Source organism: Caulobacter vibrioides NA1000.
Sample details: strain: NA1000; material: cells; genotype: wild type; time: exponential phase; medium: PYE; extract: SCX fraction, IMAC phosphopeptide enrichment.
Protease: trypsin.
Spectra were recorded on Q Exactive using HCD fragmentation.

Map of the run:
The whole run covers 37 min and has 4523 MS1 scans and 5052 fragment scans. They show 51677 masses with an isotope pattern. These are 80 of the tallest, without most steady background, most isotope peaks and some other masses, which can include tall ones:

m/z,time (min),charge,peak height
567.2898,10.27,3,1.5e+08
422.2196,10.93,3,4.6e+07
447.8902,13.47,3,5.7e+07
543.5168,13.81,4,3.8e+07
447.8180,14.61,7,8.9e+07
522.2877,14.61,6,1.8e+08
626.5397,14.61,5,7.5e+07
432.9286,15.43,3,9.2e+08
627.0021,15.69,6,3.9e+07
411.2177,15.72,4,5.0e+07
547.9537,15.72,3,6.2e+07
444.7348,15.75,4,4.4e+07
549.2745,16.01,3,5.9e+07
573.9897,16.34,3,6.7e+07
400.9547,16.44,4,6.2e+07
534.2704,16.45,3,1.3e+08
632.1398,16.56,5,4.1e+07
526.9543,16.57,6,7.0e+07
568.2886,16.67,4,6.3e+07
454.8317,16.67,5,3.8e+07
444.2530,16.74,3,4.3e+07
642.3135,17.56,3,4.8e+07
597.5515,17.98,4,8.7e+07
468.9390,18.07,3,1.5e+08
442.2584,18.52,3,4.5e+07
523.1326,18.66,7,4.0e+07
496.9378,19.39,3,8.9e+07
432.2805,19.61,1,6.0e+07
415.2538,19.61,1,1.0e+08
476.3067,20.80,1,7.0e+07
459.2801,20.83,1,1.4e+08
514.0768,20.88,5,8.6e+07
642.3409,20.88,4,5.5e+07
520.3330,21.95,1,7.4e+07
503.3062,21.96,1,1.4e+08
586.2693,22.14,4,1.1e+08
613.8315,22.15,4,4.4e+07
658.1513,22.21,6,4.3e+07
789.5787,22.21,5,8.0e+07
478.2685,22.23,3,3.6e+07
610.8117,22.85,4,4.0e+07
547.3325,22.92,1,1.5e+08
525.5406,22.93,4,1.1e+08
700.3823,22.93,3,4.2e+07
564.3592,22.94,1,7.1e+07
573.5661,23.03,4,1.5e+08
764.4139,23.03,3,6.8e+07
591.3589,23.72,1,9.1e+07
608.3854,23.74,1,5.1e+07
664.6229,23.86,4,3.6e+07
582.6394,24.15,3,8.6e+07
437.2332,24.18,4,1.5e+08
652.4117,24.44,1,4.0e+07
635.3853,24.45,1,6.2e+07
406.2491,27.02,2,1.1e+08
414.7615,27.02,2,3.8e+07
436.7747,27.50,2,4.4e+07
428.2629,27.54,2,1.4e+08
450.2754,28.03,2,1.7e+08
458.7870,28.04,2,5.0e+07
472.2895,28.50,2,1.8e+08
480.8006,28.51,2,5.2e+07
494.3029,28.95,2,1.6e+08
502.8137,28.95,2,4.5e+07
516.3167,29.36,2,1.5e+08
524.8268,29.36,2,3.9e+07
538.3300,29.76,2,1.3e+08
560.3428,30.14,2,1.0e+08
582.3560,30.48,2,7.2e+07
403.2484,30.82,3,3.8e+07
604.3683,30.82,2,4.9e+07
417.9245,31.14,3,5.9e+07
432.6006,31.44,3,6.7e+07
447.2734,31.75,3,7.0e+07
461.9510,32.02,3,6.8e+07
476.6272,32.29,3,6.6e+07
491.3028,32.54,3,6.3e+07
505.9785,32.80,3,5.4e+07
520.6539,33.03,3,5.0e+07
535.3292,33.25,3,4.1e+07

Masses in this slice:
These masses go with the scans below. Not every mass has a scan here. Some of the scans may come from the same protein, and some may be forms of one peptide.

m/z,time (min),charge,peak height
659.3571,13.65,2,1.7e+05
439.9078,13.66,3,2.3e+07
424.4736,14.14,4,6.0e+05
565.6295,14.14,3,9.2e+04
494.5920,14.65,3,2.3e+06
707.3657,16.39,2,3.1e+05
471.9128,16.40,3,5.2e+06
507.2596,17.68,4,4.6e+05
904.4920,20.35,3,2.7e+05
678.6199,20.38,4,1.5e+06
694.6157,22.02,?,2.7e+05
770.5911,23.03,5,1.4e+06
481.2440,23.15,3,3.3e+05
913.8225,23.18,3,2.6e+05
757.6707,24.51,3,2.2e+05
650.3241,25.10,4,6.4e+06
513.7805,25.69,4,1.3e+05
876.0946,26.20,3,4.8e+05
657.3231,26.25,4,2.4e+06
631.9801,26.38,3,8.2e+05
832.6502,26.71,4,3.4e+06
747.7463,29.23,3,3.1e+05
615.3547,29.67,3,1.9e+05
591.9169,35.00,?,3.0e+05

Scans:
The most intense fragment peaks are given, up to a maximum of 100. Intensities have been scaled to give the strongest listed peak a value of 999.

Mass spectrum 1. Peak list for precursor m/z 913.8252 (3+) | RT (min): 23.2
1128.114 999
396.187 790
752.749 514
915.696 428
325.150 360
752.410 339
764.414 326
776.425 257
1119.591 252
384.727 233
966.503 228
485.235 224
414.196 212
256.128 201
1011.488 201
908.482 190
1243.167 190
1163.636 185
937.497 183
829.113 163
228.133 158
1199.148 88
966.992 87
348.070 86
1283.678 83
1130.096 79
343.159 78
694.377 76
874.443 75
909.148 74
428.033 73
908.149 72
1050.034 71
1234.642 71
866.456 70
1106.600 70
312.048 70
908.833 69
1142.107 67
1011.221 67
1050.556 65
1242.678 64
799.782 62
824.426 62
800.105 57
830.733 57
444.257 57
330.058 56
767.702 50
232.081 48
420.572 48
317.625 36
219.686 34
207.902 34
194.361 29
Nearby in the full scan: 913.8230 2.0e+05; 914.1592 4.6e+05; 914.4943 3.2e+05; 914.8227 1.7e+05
Explained peaks: 228.133 is a2, 256.128 is b2, 325.150 is b3-H2O, 343.159 is b3, 384.727 is y7²⁺, 396.187 is b4-H2O, 414.196 is b4, 444.257 is y4, 485.235 is b5, 694.377 is y13²⁺, 866.456 is y16²⁺, 908.149 is prec-NH3³⁺, 908.482 is prec-NH3³⁺ M+1, 966.503 is y18²⁺, 1119.591 is y21-NH3²⁺, 1128.114 is y21²⁺, 1163.636 is y22²⁺, 1199.148 is y23²⁺, 1242.678 is y24²⁺
Proposed sequence: [+27.9949]-NISAAPLIAETSRPAPQPEPARPTAR
Chance of being right: 40%
Other possibilities: other 60%

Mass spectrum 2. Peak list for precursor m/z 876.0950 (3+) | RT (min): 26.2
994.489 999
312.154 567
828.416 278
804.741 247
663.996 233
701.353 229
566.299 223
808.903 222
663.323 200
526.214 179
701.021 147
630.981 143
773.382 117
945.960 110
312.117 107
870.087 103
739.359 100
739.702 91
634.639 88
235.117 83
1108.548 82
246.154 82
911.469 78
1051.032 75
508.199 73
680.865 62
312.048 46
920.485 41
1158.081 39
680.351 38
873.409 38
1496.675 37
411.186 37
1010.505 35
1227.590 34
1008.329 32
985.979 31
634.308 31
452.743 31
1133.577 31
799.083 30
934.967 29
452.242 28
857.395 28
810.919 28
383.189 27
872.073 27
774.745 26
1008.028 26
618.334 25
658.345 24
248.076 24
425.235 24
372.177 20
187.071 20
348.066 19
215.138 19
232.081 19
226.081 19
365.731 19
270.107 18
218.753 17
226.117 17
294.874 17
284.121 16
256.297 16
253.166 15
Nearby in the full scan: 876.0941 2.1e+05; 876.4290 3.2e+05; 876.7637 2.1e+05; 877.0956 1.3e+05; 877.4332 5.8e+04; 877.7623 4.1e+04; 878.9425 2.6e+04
Explained peaks: 187.071 is a2, 235.117 is internal PH, 246.154 is y2, 284.121 is a3, 312.117 is b3, 312.154 is internal PVD, 372.177 is internal PHH, 383.189 is a4, 411.186 is b4, 425.235 is internal PVDL, 452.242 is y8²⁺, 452.743 is y8²⁺ M+1, 508.199 is b5-H2O, 526.214 is b5, 566.299 is y10²⁺, 618.334 is y6, 680.351 is y12²⁺, 773.382 is y14²⁺, 804.741 is y22³⁺, 808.903 is y15²⁺, 828.416 is y23³⁺, 870.087 is prec-H2O³⁺, 873.409 is b8, 945.960 is y17²⁺, 985.979 is y18-NH3²⁺, 994.489 is y18²⁺, 1051.032 is y19²⁺, 1108.548 is y20²⁺, 1158.081 is y21²⁺
Proposed sequence: [+27.9949]-DAPVDLPHHAGELDVEREMAGLAR
Chance of being right: 70%
Other possibilities: other 30%

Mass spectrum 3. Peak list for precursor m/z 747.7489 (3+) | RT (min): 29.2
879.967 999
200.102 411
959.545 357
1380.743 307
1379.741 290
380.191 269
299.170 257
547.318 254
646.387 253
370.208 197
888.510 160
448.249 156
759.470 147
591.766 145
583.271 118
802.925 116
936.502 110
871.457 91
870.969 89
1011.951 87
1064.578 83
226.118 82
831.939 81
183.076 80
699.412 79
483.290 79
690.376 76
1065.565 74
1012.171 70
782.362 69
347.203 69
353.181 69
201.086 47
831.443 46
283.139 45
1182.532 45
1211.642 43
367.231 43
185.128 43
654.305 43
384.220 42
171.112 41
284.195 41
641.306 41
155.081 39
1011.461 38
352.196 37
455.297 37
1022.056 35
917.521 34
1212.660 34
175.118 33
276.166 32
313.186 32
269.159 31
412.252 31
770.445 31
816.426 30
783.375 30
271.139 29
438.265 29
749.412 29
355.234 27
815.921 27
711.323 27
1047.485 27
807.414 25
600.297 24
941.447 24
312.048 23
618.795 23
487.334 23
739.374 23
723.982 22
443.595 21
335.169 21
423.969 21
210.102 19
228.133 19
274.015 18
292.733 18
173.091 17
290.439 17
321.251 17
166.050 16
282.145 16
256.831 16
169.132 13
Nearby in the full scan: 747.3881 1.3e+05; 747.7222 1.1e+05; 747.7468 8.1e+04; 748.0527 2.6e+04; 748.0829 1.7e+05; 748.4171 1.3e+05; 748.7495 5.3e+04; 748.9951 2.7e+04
Explained peaks: 155.081 is internal PG, 171.112 is internal VA, 183.076 is b2-NH3, 185.128 is internal AL, 200.102 is b2, 226.118 is internal PQ, 228.133 is internal QV, 282.145 is b3-NH3, 283.139 is internal GPQ, 284.195 is internal VAL, 299.170 is b3, 352.196 is b4-H2O, 353.181 is b4-NH3, 370.208 is b4, 380.191 is internal PGPQ, 412.252 is internal QVAL, 455.297 is a5, 483.290 is b5, 487.334 is y4, 690.376 is y12²⁺, 699.412 is y6, 770.445 is y7, 802.925 is y14²⁺, 831.443 is y15²⁺, 831.939 is y15²⁺ M+1, 870.969 is y16-H2O²⁺, 871.457 is y16-NH3²⁺, 879.967 is y16²⁺, 917.521 is y8, 936.502 is y17²⁺, 1064.578 is y9, 1211.642 is y10, 1379.741 is y12, 1380.743 is y12 M+1
Proposed sequence: AQVALPGPQPAFFFAPDRIAK
Chance of being right: 90%
Probably co-isolated: APEADVAGATGANGVAELVVTATR, charge 3, m/z 747.39; its peaks: 175.118 is y1, 276.166 is y2, 347.203 is y3, 448.249 is y4, 547.318 is y5, 583.271 is b6, 646.387 is y6, 654.305 is b7, 711.323 is b8, 759.470 is y7, 782.362 is b9, 888.510 is y8, 959.545 is y9, 1182.532 is b14

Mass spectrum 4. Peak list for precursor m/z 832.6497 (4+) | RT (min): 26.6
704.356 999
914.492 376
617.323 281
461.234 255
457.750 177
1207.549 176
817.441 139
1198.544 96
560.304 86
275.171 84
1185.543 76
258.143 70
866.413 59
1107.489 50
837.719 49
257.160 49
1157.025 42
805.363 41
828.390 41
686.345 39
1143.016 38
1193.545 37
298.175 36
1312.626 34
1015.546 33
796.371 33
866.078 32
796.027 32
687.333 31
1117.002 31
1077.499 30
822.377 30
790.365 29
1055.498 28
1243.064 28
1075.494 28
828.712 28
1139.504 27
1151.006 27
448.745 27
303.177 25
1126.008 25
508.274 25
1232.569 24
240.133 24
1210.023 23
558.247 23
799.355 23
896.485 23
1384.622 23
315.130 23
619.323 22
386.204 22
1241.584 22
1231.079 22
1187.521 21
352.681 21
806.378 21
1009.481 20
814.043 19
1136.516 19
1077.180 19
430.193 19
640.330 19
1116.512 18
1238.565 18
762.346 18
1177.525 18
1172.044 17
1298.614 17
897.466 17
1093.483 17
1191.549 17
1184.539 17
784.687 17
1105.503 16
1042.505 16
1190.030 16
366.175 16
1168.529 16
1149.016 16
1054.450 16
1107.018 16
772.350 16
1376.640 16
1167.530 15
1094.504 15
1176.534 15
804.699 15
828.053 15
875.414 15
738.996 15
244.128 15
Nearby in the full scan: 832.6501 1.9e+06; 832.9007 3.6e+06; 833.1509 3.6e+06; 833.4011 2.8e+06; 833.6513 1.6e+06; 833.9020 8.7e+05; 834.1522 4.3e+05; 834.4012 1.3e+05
Explained peaks: nothing assigned
Proposed sequence: unidentified

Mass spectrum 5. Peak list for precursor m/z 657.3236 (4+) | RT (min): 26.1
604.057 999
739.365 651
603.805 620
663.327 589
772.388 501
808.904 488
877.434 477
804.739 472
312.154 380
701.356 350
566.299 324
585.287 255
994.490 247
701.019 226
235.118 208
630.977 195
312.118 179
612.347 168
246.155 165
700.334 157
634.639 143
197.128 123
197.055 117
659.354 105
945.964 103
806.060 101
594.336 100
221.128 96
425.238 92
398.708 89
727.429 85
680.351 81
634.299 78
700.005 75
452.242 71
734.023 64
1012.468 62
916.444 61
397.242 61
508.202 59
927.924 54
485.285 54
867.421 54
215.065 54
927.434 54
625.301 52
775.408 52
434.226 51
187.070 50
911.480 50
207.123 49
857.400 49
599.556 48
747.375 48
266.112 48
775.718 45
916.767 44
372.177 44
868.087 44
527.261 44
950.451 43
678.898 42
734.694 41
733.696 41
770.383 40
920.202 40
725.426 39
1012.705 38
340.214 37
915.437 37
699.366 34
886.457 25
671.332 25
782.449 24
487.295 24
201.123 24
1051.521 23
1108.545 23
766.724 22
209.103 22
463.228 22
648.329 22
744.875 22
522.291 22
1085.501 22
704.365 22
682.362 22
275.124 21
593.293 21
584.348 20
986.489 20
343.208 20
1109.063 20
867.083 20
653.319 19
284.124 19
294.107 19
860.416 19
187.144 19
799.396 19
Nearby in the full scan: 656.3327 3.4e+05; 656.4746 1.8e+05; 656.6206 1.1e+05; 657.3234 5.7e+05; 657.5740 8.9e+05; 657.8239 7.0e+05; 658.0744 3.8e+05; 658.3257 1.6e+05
Explained peaks: 187.070 is a2, 197.055 is b2-H2O, 197.128 is internal PV, 207.123 is internal PH-CO, 209.103 is internal HA, 215.065 is b2, 235.118 is internal PH, 246.155 is y2, 275.124 is internal HH, 284.124 is a3, 294.107 is b3-H2O, 312.118 is b3, 312.154 is internal PVD, 372.177 is internal PHH, 425.238 is internal PVDL, 452.242 is y8²⁺, 463.228 is internal DLPH, 487.295 is y5, 508.202 is b5-H2O, 522.291 is internal PVDLP, 566.299 is y10²⁺, 585.287 is y16³⁺, 603.805 is y22⁴⁺, 604.057 is y22⁴⁺ M+1, 630.977 is y17³⁺, 659.354 is internal PVDLPH, 663.327 is y18³⁺, 680.351 is y12²⁺, 701.019 is y19³⁺, 701.356 is y19³⁺ M+1, 739.365 is y20³⁺, 744.875 is y13²⁺, 747.375 is y7, 772.388 is y21³⁺, 804.739 is y22³⁺, 808.904 is y15²⁺, 877.434 is y16²⁺, 886.457 is y8-NH3, 945.964 is y17²⁺, 994.490 is y18²⁺, 1108.545 is y20²⁺
Proposed sequence: [+27.9949]-DAPVDLPHHAGELDVEREMAGLAR
Chance of being right: 40%
Other possibilities: other 60%

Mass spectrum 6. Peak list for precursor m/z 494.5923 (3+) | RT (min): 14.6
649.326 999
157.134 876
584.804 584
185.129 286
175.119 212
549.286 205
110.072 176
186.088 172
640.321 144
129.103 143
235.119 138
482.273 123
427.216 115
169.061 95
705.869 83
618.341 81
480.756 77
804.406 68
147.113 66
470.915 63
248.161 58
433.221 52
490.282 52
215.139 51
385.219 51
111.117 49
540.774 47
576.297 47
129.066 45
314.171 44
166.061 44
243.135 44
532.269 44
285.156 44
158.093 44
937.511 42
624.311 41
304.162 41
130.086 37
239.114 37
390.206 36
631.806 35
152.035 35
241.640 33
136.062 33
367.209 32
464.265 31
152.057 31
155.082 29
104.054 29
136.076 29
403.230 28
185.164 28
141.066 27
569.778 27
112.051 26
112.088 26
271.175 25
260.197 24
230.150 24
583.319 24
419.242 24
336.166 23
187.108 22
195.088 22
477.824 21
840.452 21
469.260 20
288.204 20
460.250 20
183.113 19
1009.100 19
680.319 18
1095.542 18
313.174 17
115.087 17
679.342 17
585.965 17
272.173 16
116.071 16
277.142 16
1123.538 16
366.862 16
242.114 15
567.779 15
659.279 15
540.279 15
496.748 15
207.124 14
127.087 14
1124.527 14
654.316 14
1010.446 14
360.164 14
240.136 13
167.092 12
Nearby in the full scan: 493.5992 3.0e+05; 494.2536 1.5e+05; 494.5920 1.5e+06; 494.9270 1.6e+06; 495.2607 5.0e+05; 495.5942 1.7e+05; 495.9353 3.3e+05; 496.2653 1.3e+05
Explained peaks: 104.054 is M immonium, 110.072 is H immonium, 112.088 is R-NH3 immonium, 129.066 is internal GA, 157.134 is a2, 158.093 is y1-NH3, 175.119 is y1, 185.129 is b2, 215.139 is internal LE-CO, 243.135 is internal LE, 271.175 is y2-NH3, 288.204 is y2, 314.171 is b3, 390.206 is y11³⁺, 419.242 is y3, 433.221 is y12³⁺, 470.915 is y13³⁺, 480.756 is y9²⁺, 490.282 is y4, 496.748 is b10²⁺, 532.269 is b11²⁺, 540.279 is y10-H2O²⁺, 540.774 is y10-NH3²⁺, 549.286 is y10²⁺, 576.297 is y11-NH3²⁺, 584.804 is y11²⁺, 618.341 is y6, 640.321 is y12-H2O²⁺, 649.326 is y12²⁺, 705.869 is y13²⁺, 804.406 is y8
Proposed sequence: ALEAHRGEGAAMLR
Chance of being right: 99%

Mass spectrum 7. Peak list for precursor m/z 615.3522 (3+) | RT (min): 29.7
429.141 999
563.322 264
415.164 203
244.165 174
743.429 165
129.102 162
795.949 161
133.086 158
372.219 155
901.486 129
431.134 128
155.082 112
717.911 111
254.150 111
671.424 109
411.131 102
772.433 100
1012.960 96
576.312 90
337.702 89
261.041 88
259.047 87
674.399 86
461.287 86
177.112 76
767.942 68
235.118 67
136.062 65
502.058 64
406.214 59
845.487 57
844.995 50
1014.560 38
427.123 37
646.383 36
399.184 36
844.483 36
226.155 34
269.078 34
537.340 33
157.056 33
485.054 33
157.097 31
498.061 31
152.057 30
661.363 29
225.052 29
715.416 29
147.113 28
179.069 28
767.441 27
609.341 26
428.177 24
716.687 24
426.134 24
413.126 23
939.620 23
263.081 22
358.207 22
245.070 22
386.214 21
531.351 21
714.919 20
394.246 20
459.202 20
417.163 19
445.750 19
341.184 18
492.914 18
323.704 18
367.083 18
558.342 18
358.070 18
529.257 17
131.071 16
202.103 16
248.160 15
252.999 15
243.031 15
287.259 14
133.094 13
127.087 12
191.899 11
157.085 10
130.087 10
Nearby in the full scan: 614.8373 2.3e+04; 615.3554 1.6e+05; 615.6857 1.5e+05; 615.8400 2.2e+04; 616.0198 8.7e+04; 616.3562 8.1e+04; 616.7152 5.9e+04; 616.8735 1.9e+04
Explained peaks: 129.102 is a2, 130.087 is y1-NH3, 147.113 is y1, 157.097 is b2, 226.155 is a3, 244.165 is y2, 254.150 is b3, 341.184 is y3-NH3, 358.207 is y3, 537.340 is internal PGVLGL, 563.322 is y16³⁺, 576.312 is y10²⁺, 609.341 is prec-H2O³⁺, 661.363 is y12²⁺, 715.416 is y6, 717.911 is y13²⁺, 767.441 is y14²⁺, 772.433 is y7, 795.949 is y15²⁺, 844.483 is y16²⁺, 901.486 is y8, 1014.560 is y9
Proposed sequence: GVPGVLGLHIEGPFLNPK
Chance of being right: 99%

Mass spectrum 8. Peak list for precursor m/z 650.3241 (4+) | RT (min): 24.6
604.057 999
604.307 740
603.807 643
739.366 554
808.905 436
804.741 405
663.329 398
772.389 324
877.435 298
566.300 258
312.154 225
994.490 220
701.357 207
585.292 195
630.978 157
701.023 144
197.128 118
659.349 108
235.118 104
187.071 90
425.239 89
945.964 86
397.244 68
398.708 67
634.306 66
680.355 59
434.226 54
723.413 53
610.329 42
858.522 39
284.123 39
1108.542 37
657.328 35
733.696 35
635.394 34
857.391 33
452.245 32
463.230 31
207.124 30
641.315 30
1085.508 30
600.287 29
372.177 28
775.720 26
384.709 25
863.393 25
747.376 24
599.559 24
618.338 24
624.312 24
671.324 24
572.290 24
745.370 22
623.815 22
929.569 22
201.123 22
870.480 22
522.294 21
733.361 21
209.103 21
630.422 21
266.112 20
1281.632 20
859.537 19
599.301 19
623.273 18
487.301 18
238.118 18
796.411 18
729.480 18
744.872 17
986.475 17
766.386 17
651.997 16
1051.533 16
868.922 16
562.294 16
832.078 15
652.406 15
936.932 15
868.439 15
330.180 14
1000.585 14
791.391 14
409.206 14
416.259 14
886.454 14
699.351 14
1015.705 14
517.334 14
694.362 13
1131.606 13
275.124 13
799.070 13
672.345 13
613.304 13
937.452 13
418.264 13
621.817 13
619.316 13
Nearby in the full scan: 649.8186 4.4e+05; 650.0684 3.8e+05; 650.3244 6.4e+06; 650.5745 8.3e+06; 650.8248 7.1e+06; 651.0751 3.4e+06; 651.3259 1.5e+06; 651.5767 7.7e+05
Explained peaks: 187.071 is b2, 197.128 is internal PV, 207.124 is internal PH-CO, 209.103 is internal HA, 235.118 is internal PH, 266.112 is b3-H2O, 275.124 is internal HH, 284.123 is b3, 312.154 is internal PVD, 372.177 is internal PHH, 416.259 is y4, 425.239 is internal PVDL, 452.245 is y8²⁺, 463.230 is internal DLPH, 487.301 is y5, 522.294 is internal PVDLP, 566.300 is y10²⁺, 585.292 is y16³⁺, 603.807 is y22⁴⁺, 604.057 is y22⁴⁺ M+1, 604.307 is y22⁴⁺ M+2, 618.338 is y6, 623.815 is y11²⁺, 624.312 is y11²⁺ M+1, 630.978 is y17³⁺, 659.349 is internal PVDLPH, 663.329 is y18³⁺, 680.355 is y12²⁺, 701.023 is y19³⁺, 701.357 is y19³⁺ M+1, 739.366 is y20³⁺, 744.872 is y13²⁺, 745.370 is y13²⁺ M+1, 747.376 is y7, 772.389 is y21³⁺, 804.741 is y22³⁺, 808.905 is y15²⁺, 868.922 is y16-NH3²⁺, 877.435 is y16²⁺, 886.454 is y8-NH3, 937.452 is y17-NH3²⁺, 945.964 is y17²⁺, 994.490 is y18²⁺, 1108.542 is y20²⁺
Proposed sequence: DAPVDLPHHAGELDVEREMAGLAR
Chance of being right: 99%

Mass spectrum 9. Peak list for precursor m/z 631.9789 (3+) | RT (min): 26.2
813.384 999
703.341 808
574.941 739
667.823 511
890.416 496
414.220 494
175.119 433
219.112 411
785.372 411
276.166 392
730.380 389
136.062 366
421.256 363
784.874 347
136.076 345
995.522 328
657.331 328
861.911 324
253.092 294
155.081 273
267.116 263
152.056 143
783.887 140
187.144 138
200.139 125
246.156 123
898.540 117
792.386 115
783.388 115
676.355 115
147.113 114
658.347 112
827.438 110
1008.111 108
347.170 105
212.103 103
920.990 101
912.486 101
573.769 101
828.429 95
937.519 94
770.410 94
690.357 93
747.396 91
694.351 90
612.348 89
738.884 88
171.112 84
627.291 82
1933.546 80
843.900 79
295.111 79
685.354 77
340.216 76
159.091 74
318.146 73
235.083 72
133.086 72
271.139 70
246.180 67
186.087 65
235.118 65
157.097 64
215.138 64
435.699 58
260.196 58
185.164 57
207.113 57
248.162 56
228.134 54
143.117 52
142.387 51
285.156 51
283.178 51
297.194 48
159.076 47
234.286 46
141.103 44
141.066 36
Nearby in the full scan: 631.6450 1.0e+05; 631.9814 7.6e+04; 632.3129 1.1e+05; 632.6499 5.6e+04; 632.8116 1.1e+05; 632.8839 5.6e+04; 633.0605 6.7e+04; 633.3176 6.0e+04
Explained peaks: 136.076 is Y immonium, 143.117 is a2, 159.091 is W immonium, 171.112 is b2, 175.119 is y1, 212.103 is internal GPG, 318.146 is internal PGY, 421.256 is y3, 574.941 is y15³⁺, 667.823 is y11²⁺, 690.357 is y6, 703.341 is y12²⁺, 784.874 is y13²⁺, 785.372 is y13²⁺ M+1, 813.384 is y14²⁺, 861.911 is y15²⁺, 890.416 is y16²⁺
Proposed sequence: IGPGYAGNWMRPGDFVR isolated at M+1
Chance of being right: 99%

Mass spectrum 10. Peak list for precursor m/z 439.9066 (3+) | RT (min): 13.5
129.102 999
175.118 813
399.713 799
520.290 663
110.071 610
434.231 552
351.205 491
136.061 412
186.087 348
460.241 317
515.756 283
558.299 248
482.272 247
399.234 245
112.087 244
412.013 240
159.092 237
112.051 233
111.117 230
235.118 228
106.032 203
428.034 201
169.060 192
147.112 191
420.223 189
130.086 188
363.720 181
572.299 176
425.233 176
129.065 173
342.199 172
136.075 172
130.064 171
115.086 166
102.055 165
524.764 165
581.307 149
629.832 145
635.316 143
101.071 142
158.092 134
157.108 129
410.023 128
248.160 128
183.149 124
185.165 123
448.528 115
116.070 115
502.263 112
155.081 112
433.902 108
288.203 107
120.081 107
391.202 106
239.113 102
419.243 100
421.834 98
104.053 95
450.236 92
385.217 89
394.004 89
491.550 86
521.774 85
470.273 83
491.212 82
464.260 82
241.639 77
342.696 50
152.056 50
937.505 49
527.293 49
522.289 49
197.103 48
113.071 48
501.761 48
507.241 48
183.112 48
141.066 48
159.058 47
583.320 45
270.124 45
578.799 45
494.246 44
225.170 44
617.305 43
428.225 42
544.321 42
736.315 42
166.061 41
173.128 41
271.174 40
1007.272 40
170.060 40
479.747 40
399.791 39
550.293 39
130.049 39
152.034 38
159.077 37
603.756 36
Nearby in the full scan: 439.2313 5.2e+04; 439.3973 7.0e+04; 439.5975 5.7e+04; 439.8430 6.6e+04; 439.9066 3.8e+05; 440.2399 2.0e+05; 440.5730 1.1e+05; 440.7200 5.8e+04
Explained peaks: 102.055 is E immonium, 104.053 is M immonium, 112.087 is R-NH3 immonium, 157.108 is y1-H2O, 158.092 is y1-NH3, 175.118 is y1, 271.174 is y2-NH3, 288.203 is y2, 342.199 is b6²⁺, 391.202 is b7-NH3²⁺, 399.234 is b3, 399.713 is b7²⁺, 419.243 is y3, 433.902 is prec-H2O³⁺, 434.231 is prec-NH3³⁺, 450.236 is b8²⁺, 460.241 is y8²⁺, 470.273 is b4, 507.241 is b9-NH3²⁺, 515.756 is b9²⁺, 520.290 is y4, 524.764 is y9²⁺, 527.293 is b5, 572.299 is b10²⁺, 581.307 is y10²⁺, 617.305 is y5-H2O, 635.316 is y5
Proposed sequence: RIEAGRDTMIR
Chance of being right: 99%

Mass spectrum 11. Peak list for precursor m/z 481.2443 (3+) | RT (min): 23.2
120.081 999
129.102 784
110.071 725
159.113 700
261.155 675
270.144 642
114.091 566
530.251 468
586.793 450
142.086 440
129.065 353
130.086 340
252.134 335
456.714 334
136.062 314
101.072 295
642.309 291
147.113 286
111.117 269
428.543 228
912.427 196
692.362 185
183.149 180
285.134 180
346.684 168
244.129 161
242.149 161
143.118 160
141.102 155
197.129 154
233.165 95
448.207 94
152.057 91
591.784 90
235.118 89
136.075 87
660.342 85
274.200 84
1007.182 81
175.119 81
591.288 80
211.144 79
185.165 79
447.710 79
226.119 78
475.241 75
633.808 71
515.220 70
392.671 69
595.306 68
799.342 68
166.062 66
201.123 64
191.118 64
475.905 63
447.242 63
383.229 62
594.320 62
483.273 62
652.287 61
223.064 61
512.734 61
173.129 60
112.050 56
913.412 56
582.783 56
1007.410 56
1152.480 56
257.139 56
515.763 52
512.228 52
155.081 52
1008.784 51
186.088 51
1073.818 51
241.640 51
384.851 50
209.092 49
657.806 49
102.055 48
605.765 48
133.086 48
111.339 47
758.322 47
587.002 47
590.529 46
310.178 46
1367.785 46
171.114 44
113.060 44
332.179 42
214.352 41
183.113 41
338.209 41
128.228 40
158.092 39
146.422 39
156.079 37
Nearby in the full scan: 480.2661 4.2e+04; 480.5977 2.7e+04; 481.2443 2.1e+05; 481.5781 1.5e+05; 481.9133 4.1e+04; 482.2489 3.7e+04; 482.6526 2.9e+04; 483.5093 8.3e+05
Explained peaks: 101.072 is Q immonium, 110.071 is H immonium, 114.091 is a1, 120.081 is F immonium, 129.102 is y1-H2O, 130.086 is y1-NH3, 142.086 is b1, 147.113 is y1, 242.149 is a2, 244.129 is y2-NH3, 252.134 is b2-H2O, 257.139 is internal FH-CO, 261.155 is y2, 270.144 is b2, 285.134 is internal FH, 383.229 is b3, 447.710 is y7-H2O²⁺, 448.207 is y7-NH3²⁺, 456.714 is y7²⁺, 475.241 is prec-H2O³⁺, 515.220 is internal DRQD, 530.251 is y8²⁺, 586.793 is y9²⁺, 591.288 is b9²⁺, 591.784 is b9²⁺ M+1, 642.309 is y10-NH3²⁺, 660.342 is y5, 912.427 is y7
Proposed sequence: [+27.9949]-LQLFHDRQDNK
Chance of being right: 90%

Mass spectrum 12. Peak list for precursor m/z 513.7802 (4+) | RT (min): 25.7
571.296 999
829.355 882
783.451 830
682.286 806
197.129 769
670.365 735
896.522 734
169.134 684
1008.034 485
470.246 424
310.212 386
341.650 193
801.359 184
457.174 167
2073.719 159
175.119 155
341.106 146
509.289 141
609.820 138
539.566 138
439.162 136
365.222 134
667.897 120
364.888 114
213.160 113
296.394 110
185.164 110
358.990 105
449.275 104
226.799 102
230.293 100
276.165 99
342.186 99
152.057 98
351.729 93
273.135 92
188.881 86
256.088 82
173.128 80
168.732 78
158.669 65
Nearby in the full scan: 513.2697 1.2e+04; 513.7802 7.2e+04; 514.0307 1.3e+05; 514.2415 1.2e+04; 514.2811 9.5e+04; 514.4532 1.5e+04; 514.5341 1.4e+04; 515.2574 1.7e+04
Explained peaks: 169.134 is internal PV-CO, 175.119 is y1, 185.164 is internal VI-CO, 197.129 is internal PV, 213.160 is internal VI, 276.165 is y2, 310.212 is internal IPV, 341.106 is b4-H2O, 341.650 is b7-H2O²⁺, 342.186 is internal ANR, 364.888 is y10³⁺, 365.222 is y10³⁺ M+1, 470.246 is y4, 571.296 is y5, 667.897 is y12-H2O²⁺, 670.365 is y6, 682.286 is b7-H2O, 783.451 is y7, 829.355 is b8-H2O, 896.522 is y8
Proposed sequence: EGGDANRFIPVILVTGHTR
Chance of being right: 90%

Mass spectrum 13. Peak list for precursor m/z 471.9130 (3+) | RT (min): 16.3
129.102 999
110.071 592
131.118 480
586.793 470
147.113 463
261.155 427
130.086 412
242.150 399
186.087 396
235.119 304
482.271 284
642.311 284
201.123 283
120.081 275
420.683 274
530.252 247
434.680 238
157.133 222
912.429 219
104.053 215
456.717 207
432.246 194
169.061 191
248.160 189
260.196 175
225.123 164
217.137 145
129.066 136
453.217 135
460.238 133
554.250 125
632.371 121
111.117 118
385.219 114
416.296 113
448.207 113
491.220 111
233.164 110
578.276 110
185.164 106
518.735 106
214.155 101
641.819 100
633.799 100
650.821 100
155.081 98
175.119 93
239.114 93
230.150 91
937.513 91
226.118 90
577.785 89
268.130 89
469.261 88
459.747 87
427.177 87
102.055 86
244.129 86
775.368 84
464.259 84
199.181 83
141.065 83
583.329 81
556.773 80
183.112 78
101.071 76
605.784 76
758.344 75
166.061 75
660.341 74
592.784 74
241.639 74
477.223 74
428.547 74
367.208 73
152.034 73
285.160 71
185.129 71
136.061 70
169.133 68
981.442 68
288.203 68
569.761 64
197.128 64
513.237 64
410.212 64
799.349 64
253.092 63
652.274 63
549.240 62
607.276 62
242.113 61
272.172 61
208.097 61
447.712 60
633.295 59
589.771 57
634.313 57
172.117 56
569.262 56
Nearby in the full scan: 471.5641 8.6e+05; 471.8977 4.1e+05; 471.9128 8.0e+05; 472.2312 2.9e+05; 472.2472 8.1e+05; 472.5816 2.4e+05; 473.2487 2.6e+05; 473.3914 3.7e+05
Compared with scan 11, the neutral mass is about 27.99 Da lighter. The peaks in common include that scan's y1, y2, y5, y7, y7²⁺, y8²⁺ and y9²⁺. Shifted by that mass: that scan's b2 to 242.150.
Explained peaks: 101.071 is Q immonium, 110.071 is H immonium, 120.081 is F immonium, 129.102 is y1-H2O, 130.086 is y1-NH3, 147.113 is y1, 214.155 is a2, 225.123 is b2-NH3, 242.150 is b2, 244.129 is y2-NH3, 261.155 is y2, 447.712 is y7-H2O²⁺, 448.207 is y7-NH3²⁺, 456.717 is y7²⁺, 530.252 is y8²⁺, 577.785 is y9-H2O²⁺, 578.276 is y9-NH3²⁺, 586.793 is y9²⁺, 634.313 is b10²⁺, 641.819 is y10-H2O²⁺, 642.311 is y10-NH3²⁺, 650.821 is y10²⁺, 660.341 is y5, 758.344 is y6-NH3, 775.368 is y6, 912.429 is y7
Proposed sequence: LQLFHDRQDNK
Chance of being right: 99%

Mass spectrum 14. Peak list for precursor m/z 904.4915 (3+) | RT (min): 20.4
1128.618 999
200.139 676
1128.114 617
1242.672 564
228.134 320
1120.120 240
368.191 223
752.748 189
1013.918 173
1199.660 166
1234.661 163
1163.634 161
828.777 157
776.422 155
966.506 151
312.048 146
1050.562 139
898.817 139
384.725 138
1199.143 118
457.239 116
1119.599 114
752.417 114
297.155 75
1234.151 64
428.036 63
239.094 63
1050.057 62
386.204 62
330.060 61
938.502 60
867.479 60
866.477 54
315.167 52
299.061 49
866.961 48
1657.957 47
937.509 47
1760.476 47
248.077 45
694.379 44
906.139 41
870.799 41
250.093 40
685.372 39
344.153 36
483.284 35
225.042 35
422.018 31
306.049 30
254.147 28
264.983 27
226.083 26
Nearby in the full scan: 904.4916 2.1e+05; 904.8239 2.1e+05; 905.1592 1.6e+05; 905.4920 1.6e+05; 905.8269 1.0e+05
Explained peaks: 200.139 is a2, 228.134 is b2, 297.155 is b3-H2O, 315.167 is b3, 368.191 is b4-H2O, 384.725 is y7²⁺, 386.204 is b4, 457.239 is b5, 685.372 is y13-H2O²⁺, 694.379 is y13²⁺, 828.777 is y24³⁺, 866.477 is y16²⁺, 898.817 is prec-NH3³⁺, 966.506 is y18²⁺, 1119.599 is y21-NH3²⁺, 1128.114 is y21²⁺, 1128.618 is y21²⁺ M+1, 1163.634 is y22²⁺, 1199.143 is y23²⁺, 1234.151 is y24-NH3²⁺, 1234.661 is y24-NH3²⁺ M+1, 1242.672 is y24²⁺
Proposed sequence: NISAAPLIAETSRPAPQPEPARPTAR
Chance of being right: 90%

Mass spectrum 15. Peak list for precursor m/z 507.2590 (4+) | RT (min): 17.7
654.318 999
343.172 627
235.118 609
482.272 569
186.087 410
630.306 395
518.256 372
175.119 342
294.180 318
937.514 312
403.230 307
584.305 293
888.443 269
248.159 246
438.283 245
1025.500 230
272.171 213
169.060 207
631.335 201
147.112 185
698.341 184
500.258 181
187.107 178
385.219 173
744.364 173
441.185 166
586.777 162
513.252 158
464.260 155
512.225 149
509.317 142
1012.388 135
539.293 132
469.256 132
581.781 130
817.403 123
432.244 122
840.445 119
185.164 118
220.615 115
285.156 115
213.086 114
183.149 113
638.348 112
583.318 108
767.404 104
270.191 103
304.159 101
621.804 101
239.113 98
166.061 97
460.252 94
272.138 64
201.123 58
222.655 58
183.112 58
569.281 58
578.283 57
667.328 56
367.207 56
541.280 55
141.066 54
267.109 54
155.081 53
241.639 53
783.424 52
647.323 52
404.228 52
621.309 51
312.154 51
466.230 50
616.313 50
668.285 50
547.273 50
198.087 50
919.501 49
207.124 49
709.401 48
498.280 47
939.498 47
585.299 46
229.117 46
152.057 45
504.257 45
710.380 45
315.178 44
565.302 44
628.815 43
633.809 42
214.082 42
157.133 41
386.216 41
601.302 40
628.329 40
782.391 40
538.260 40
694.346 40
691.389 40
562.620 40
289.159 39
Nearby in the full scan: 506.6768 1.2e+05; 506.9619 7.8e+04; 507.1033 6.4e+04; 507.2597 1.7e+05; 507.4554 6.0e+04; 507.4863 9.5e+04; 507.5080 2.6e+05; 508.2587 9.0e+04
Explained peaks: 175.119 is y1, 220.615 is b4²⁺, 272.138 is b2, 304.159 is y2, 312.154 is internal PVD, 315.178 is a3, 343.172 is b3, 385.219 is y3-H2O, 403.230 is y3, 513.252 is y9²⁺, 518.256 is y4, 539.293 is b5, 581.781 is y10²⁺, 621.309 is y11-H2O²⁺, 630.306 is y11²⁺, 631.335 is y5, 654.318 is b6, 698.341 is b13²⁺, 744.364 is y13²⁺, 767.404 is b7, 817.403 is y7, 888.443 is y8, 1025.500 is y9
Proposed sequence: RDAPVDLPHHAGELDVER
Chance of being right: 99%

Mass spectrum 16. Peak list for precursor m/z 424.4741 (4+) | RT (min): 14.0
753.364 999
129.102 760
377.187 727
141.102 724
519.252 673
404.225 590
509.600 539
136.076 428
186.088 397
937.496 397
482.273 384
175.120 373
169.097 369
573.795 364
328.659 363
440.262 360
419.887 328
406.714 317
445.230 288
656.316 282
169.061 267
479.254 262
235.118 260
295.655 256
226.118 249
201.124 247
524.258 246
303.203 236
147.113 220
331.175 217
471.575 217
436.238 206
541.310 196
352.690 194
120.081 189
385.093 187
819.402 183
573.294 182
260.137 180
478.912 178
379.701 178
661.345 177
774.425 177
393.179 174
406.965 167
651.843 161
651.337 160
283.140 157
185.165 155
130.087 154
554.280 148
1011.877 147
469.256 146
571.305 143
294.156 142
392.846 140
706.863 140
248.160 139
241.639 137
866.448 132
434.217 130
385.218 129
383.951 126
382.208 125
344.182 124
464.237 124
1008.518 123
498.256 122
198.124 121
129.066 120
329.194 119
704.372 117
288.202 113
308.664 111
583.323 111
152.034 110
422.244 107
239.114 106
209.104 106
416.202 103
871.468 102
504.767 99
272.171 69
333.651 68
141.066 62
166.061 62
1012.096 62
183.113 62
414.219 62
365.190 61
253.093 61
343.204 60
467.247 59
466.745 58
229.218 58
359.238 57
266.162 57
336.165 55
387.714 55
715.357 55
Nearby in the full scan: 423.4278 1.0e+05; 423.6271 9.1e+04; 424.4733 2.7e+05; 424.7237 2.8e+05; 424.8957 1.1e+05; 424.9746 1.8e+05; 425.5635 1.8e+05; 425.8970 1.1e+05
Explained peaks: 141.102 is a2, 169.097 is b2, 175.120 is y1, 283.140 is internal PQG, 294.156 is internal GVH, 328.659 is y6²⁺, 344.182 is b7²⁺, 365.190 is internal GVHA, 377.187 is y7²⁺, 379.701 is b8²⁺, 382.208 is internal PQGV, 404.225 is y4, 406.714 is y16⁴⁺, 406.965 is y16⁴⁺ M+1, 504.767 is y10²⁺, 509.600 is y15³⁺, 519.252 is y5, 573.294 is y11²⁺, 651.337 is y13²⁺, 651.843 is y13²⁺ M+1, 656.316 is y6, 706.863 is y14-NH3²⁺, 753.364 is y7, 866.448 is y8, 937.496 is y9, 1008.518 is y10
Proposed sequence: APPQGVHAALPHDSAAR
Chance of being right: 99%

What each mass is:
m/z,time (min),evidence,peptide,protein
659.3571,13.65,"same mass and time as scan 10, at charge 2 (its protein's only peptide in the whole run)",RIEAGRDTMIR,rpoD (rests on one peptide)
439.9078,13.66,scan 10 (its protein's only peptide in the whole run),RIEAGRDTMIR,rpoD (rests on one peptide)
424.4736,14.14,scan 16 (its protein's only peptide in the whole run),APPQGVHAALPHDSAAR,Xanthine dehydrogenase large subunit (A0A0H3CAI4) (rests on one peptide)
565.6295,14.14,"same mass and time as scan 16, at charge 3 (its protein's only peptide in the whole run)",APPQGVHAALPHDSAAR,Xanthine dehydrogenase large subunit (A0A0H3CAI4) (rests on one peptide)
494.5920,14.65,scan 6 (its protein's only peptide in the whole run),ALEAHRGEGAAMLR,ccoP (rests on one peptide)
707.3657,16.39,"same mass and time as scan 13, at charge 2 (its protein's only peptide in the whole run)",LQLFHDRQDNK,TonB dependent receptor (A0A0H3C9W4) (rests on one peptide)
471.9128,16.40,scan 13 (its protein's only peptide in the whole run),LQLFHDRQDNK,TonB dependent receptor (A0A0H3C9W4) (rests on one peptide)
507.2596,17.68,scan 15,RDAPVDLPHHAGELDVER,gcvPA
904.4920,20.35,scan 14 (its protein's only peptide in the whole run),NISAAPLIAETSRPAPQPEPARPTAR,ftsZ (rests on one peptide)
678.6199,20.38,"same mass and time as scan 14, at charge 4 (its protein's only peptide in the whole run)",NISAAPLIAETSRPAPQPEPARPTAR,ftsZ (rests on one peptide)
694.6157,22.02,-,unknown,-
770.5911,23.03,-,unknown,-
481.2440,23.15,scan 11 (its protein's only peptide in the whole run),[+27.9949]-LQLFHDRQDNK,TonB dependent receptor (A0A0H3C9W4) (rests on one peptide)
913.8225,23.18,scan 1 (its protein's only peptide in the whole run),[+27.9949]-NISAAPLIAETSRPAPQPEPARPTAR (only a guess),"ftsZ, if the peptide is right (rests on one peptide)"
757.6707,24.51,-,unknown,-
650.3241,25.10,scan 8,DAPVDLPHHAGELDVEREMAGLAR,gcvPA
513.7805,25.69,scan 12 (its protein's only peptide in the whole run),EGGDANRFIPVILVTGHTR,cleA (rests on one peptide)
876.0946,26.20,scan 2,[+27.9949]-DAPVDLPHHAGELDVEREMAGLAR (uncertain),"gcvPA, if the peptide is right"
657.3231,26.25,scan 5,[+27.9949]-DAPVDLPHHAGELDVEREMAGLAR (only a guess),"gcvPA, if the peptide is right"
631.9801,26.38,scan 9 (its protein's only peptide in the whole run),IGPGYAGNWMRPGDFVR isolated at M+1,DegP/HtrA-family serine protease (A0A0H3C696) (rests on one peptide)
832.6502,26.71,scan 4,unknown,-
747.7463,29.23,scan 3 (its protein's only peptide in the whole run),AQVALPGPQPAFFFAPDRIAK,DUF2855 domain-containing protein (A0A0H3CCH5) (rests on one peptide)
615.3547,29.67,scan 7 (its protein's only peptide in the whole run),GVPGVLGLHIEGPFLNPK,N-acetylglucosamine-6-phosphate deacetylase (A0A0H3C4P8) (rests on one peptide)
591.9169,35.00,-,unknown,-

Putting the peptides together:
- Scans 8 and 15: 2 peptides of Probable glycine dehydrogenase (decarboxylating) subunit 1 (gcvPA, B8H4V4). These scans cover residues 36-60 of its 448 residues. Scans 2 and 5 may belong here too.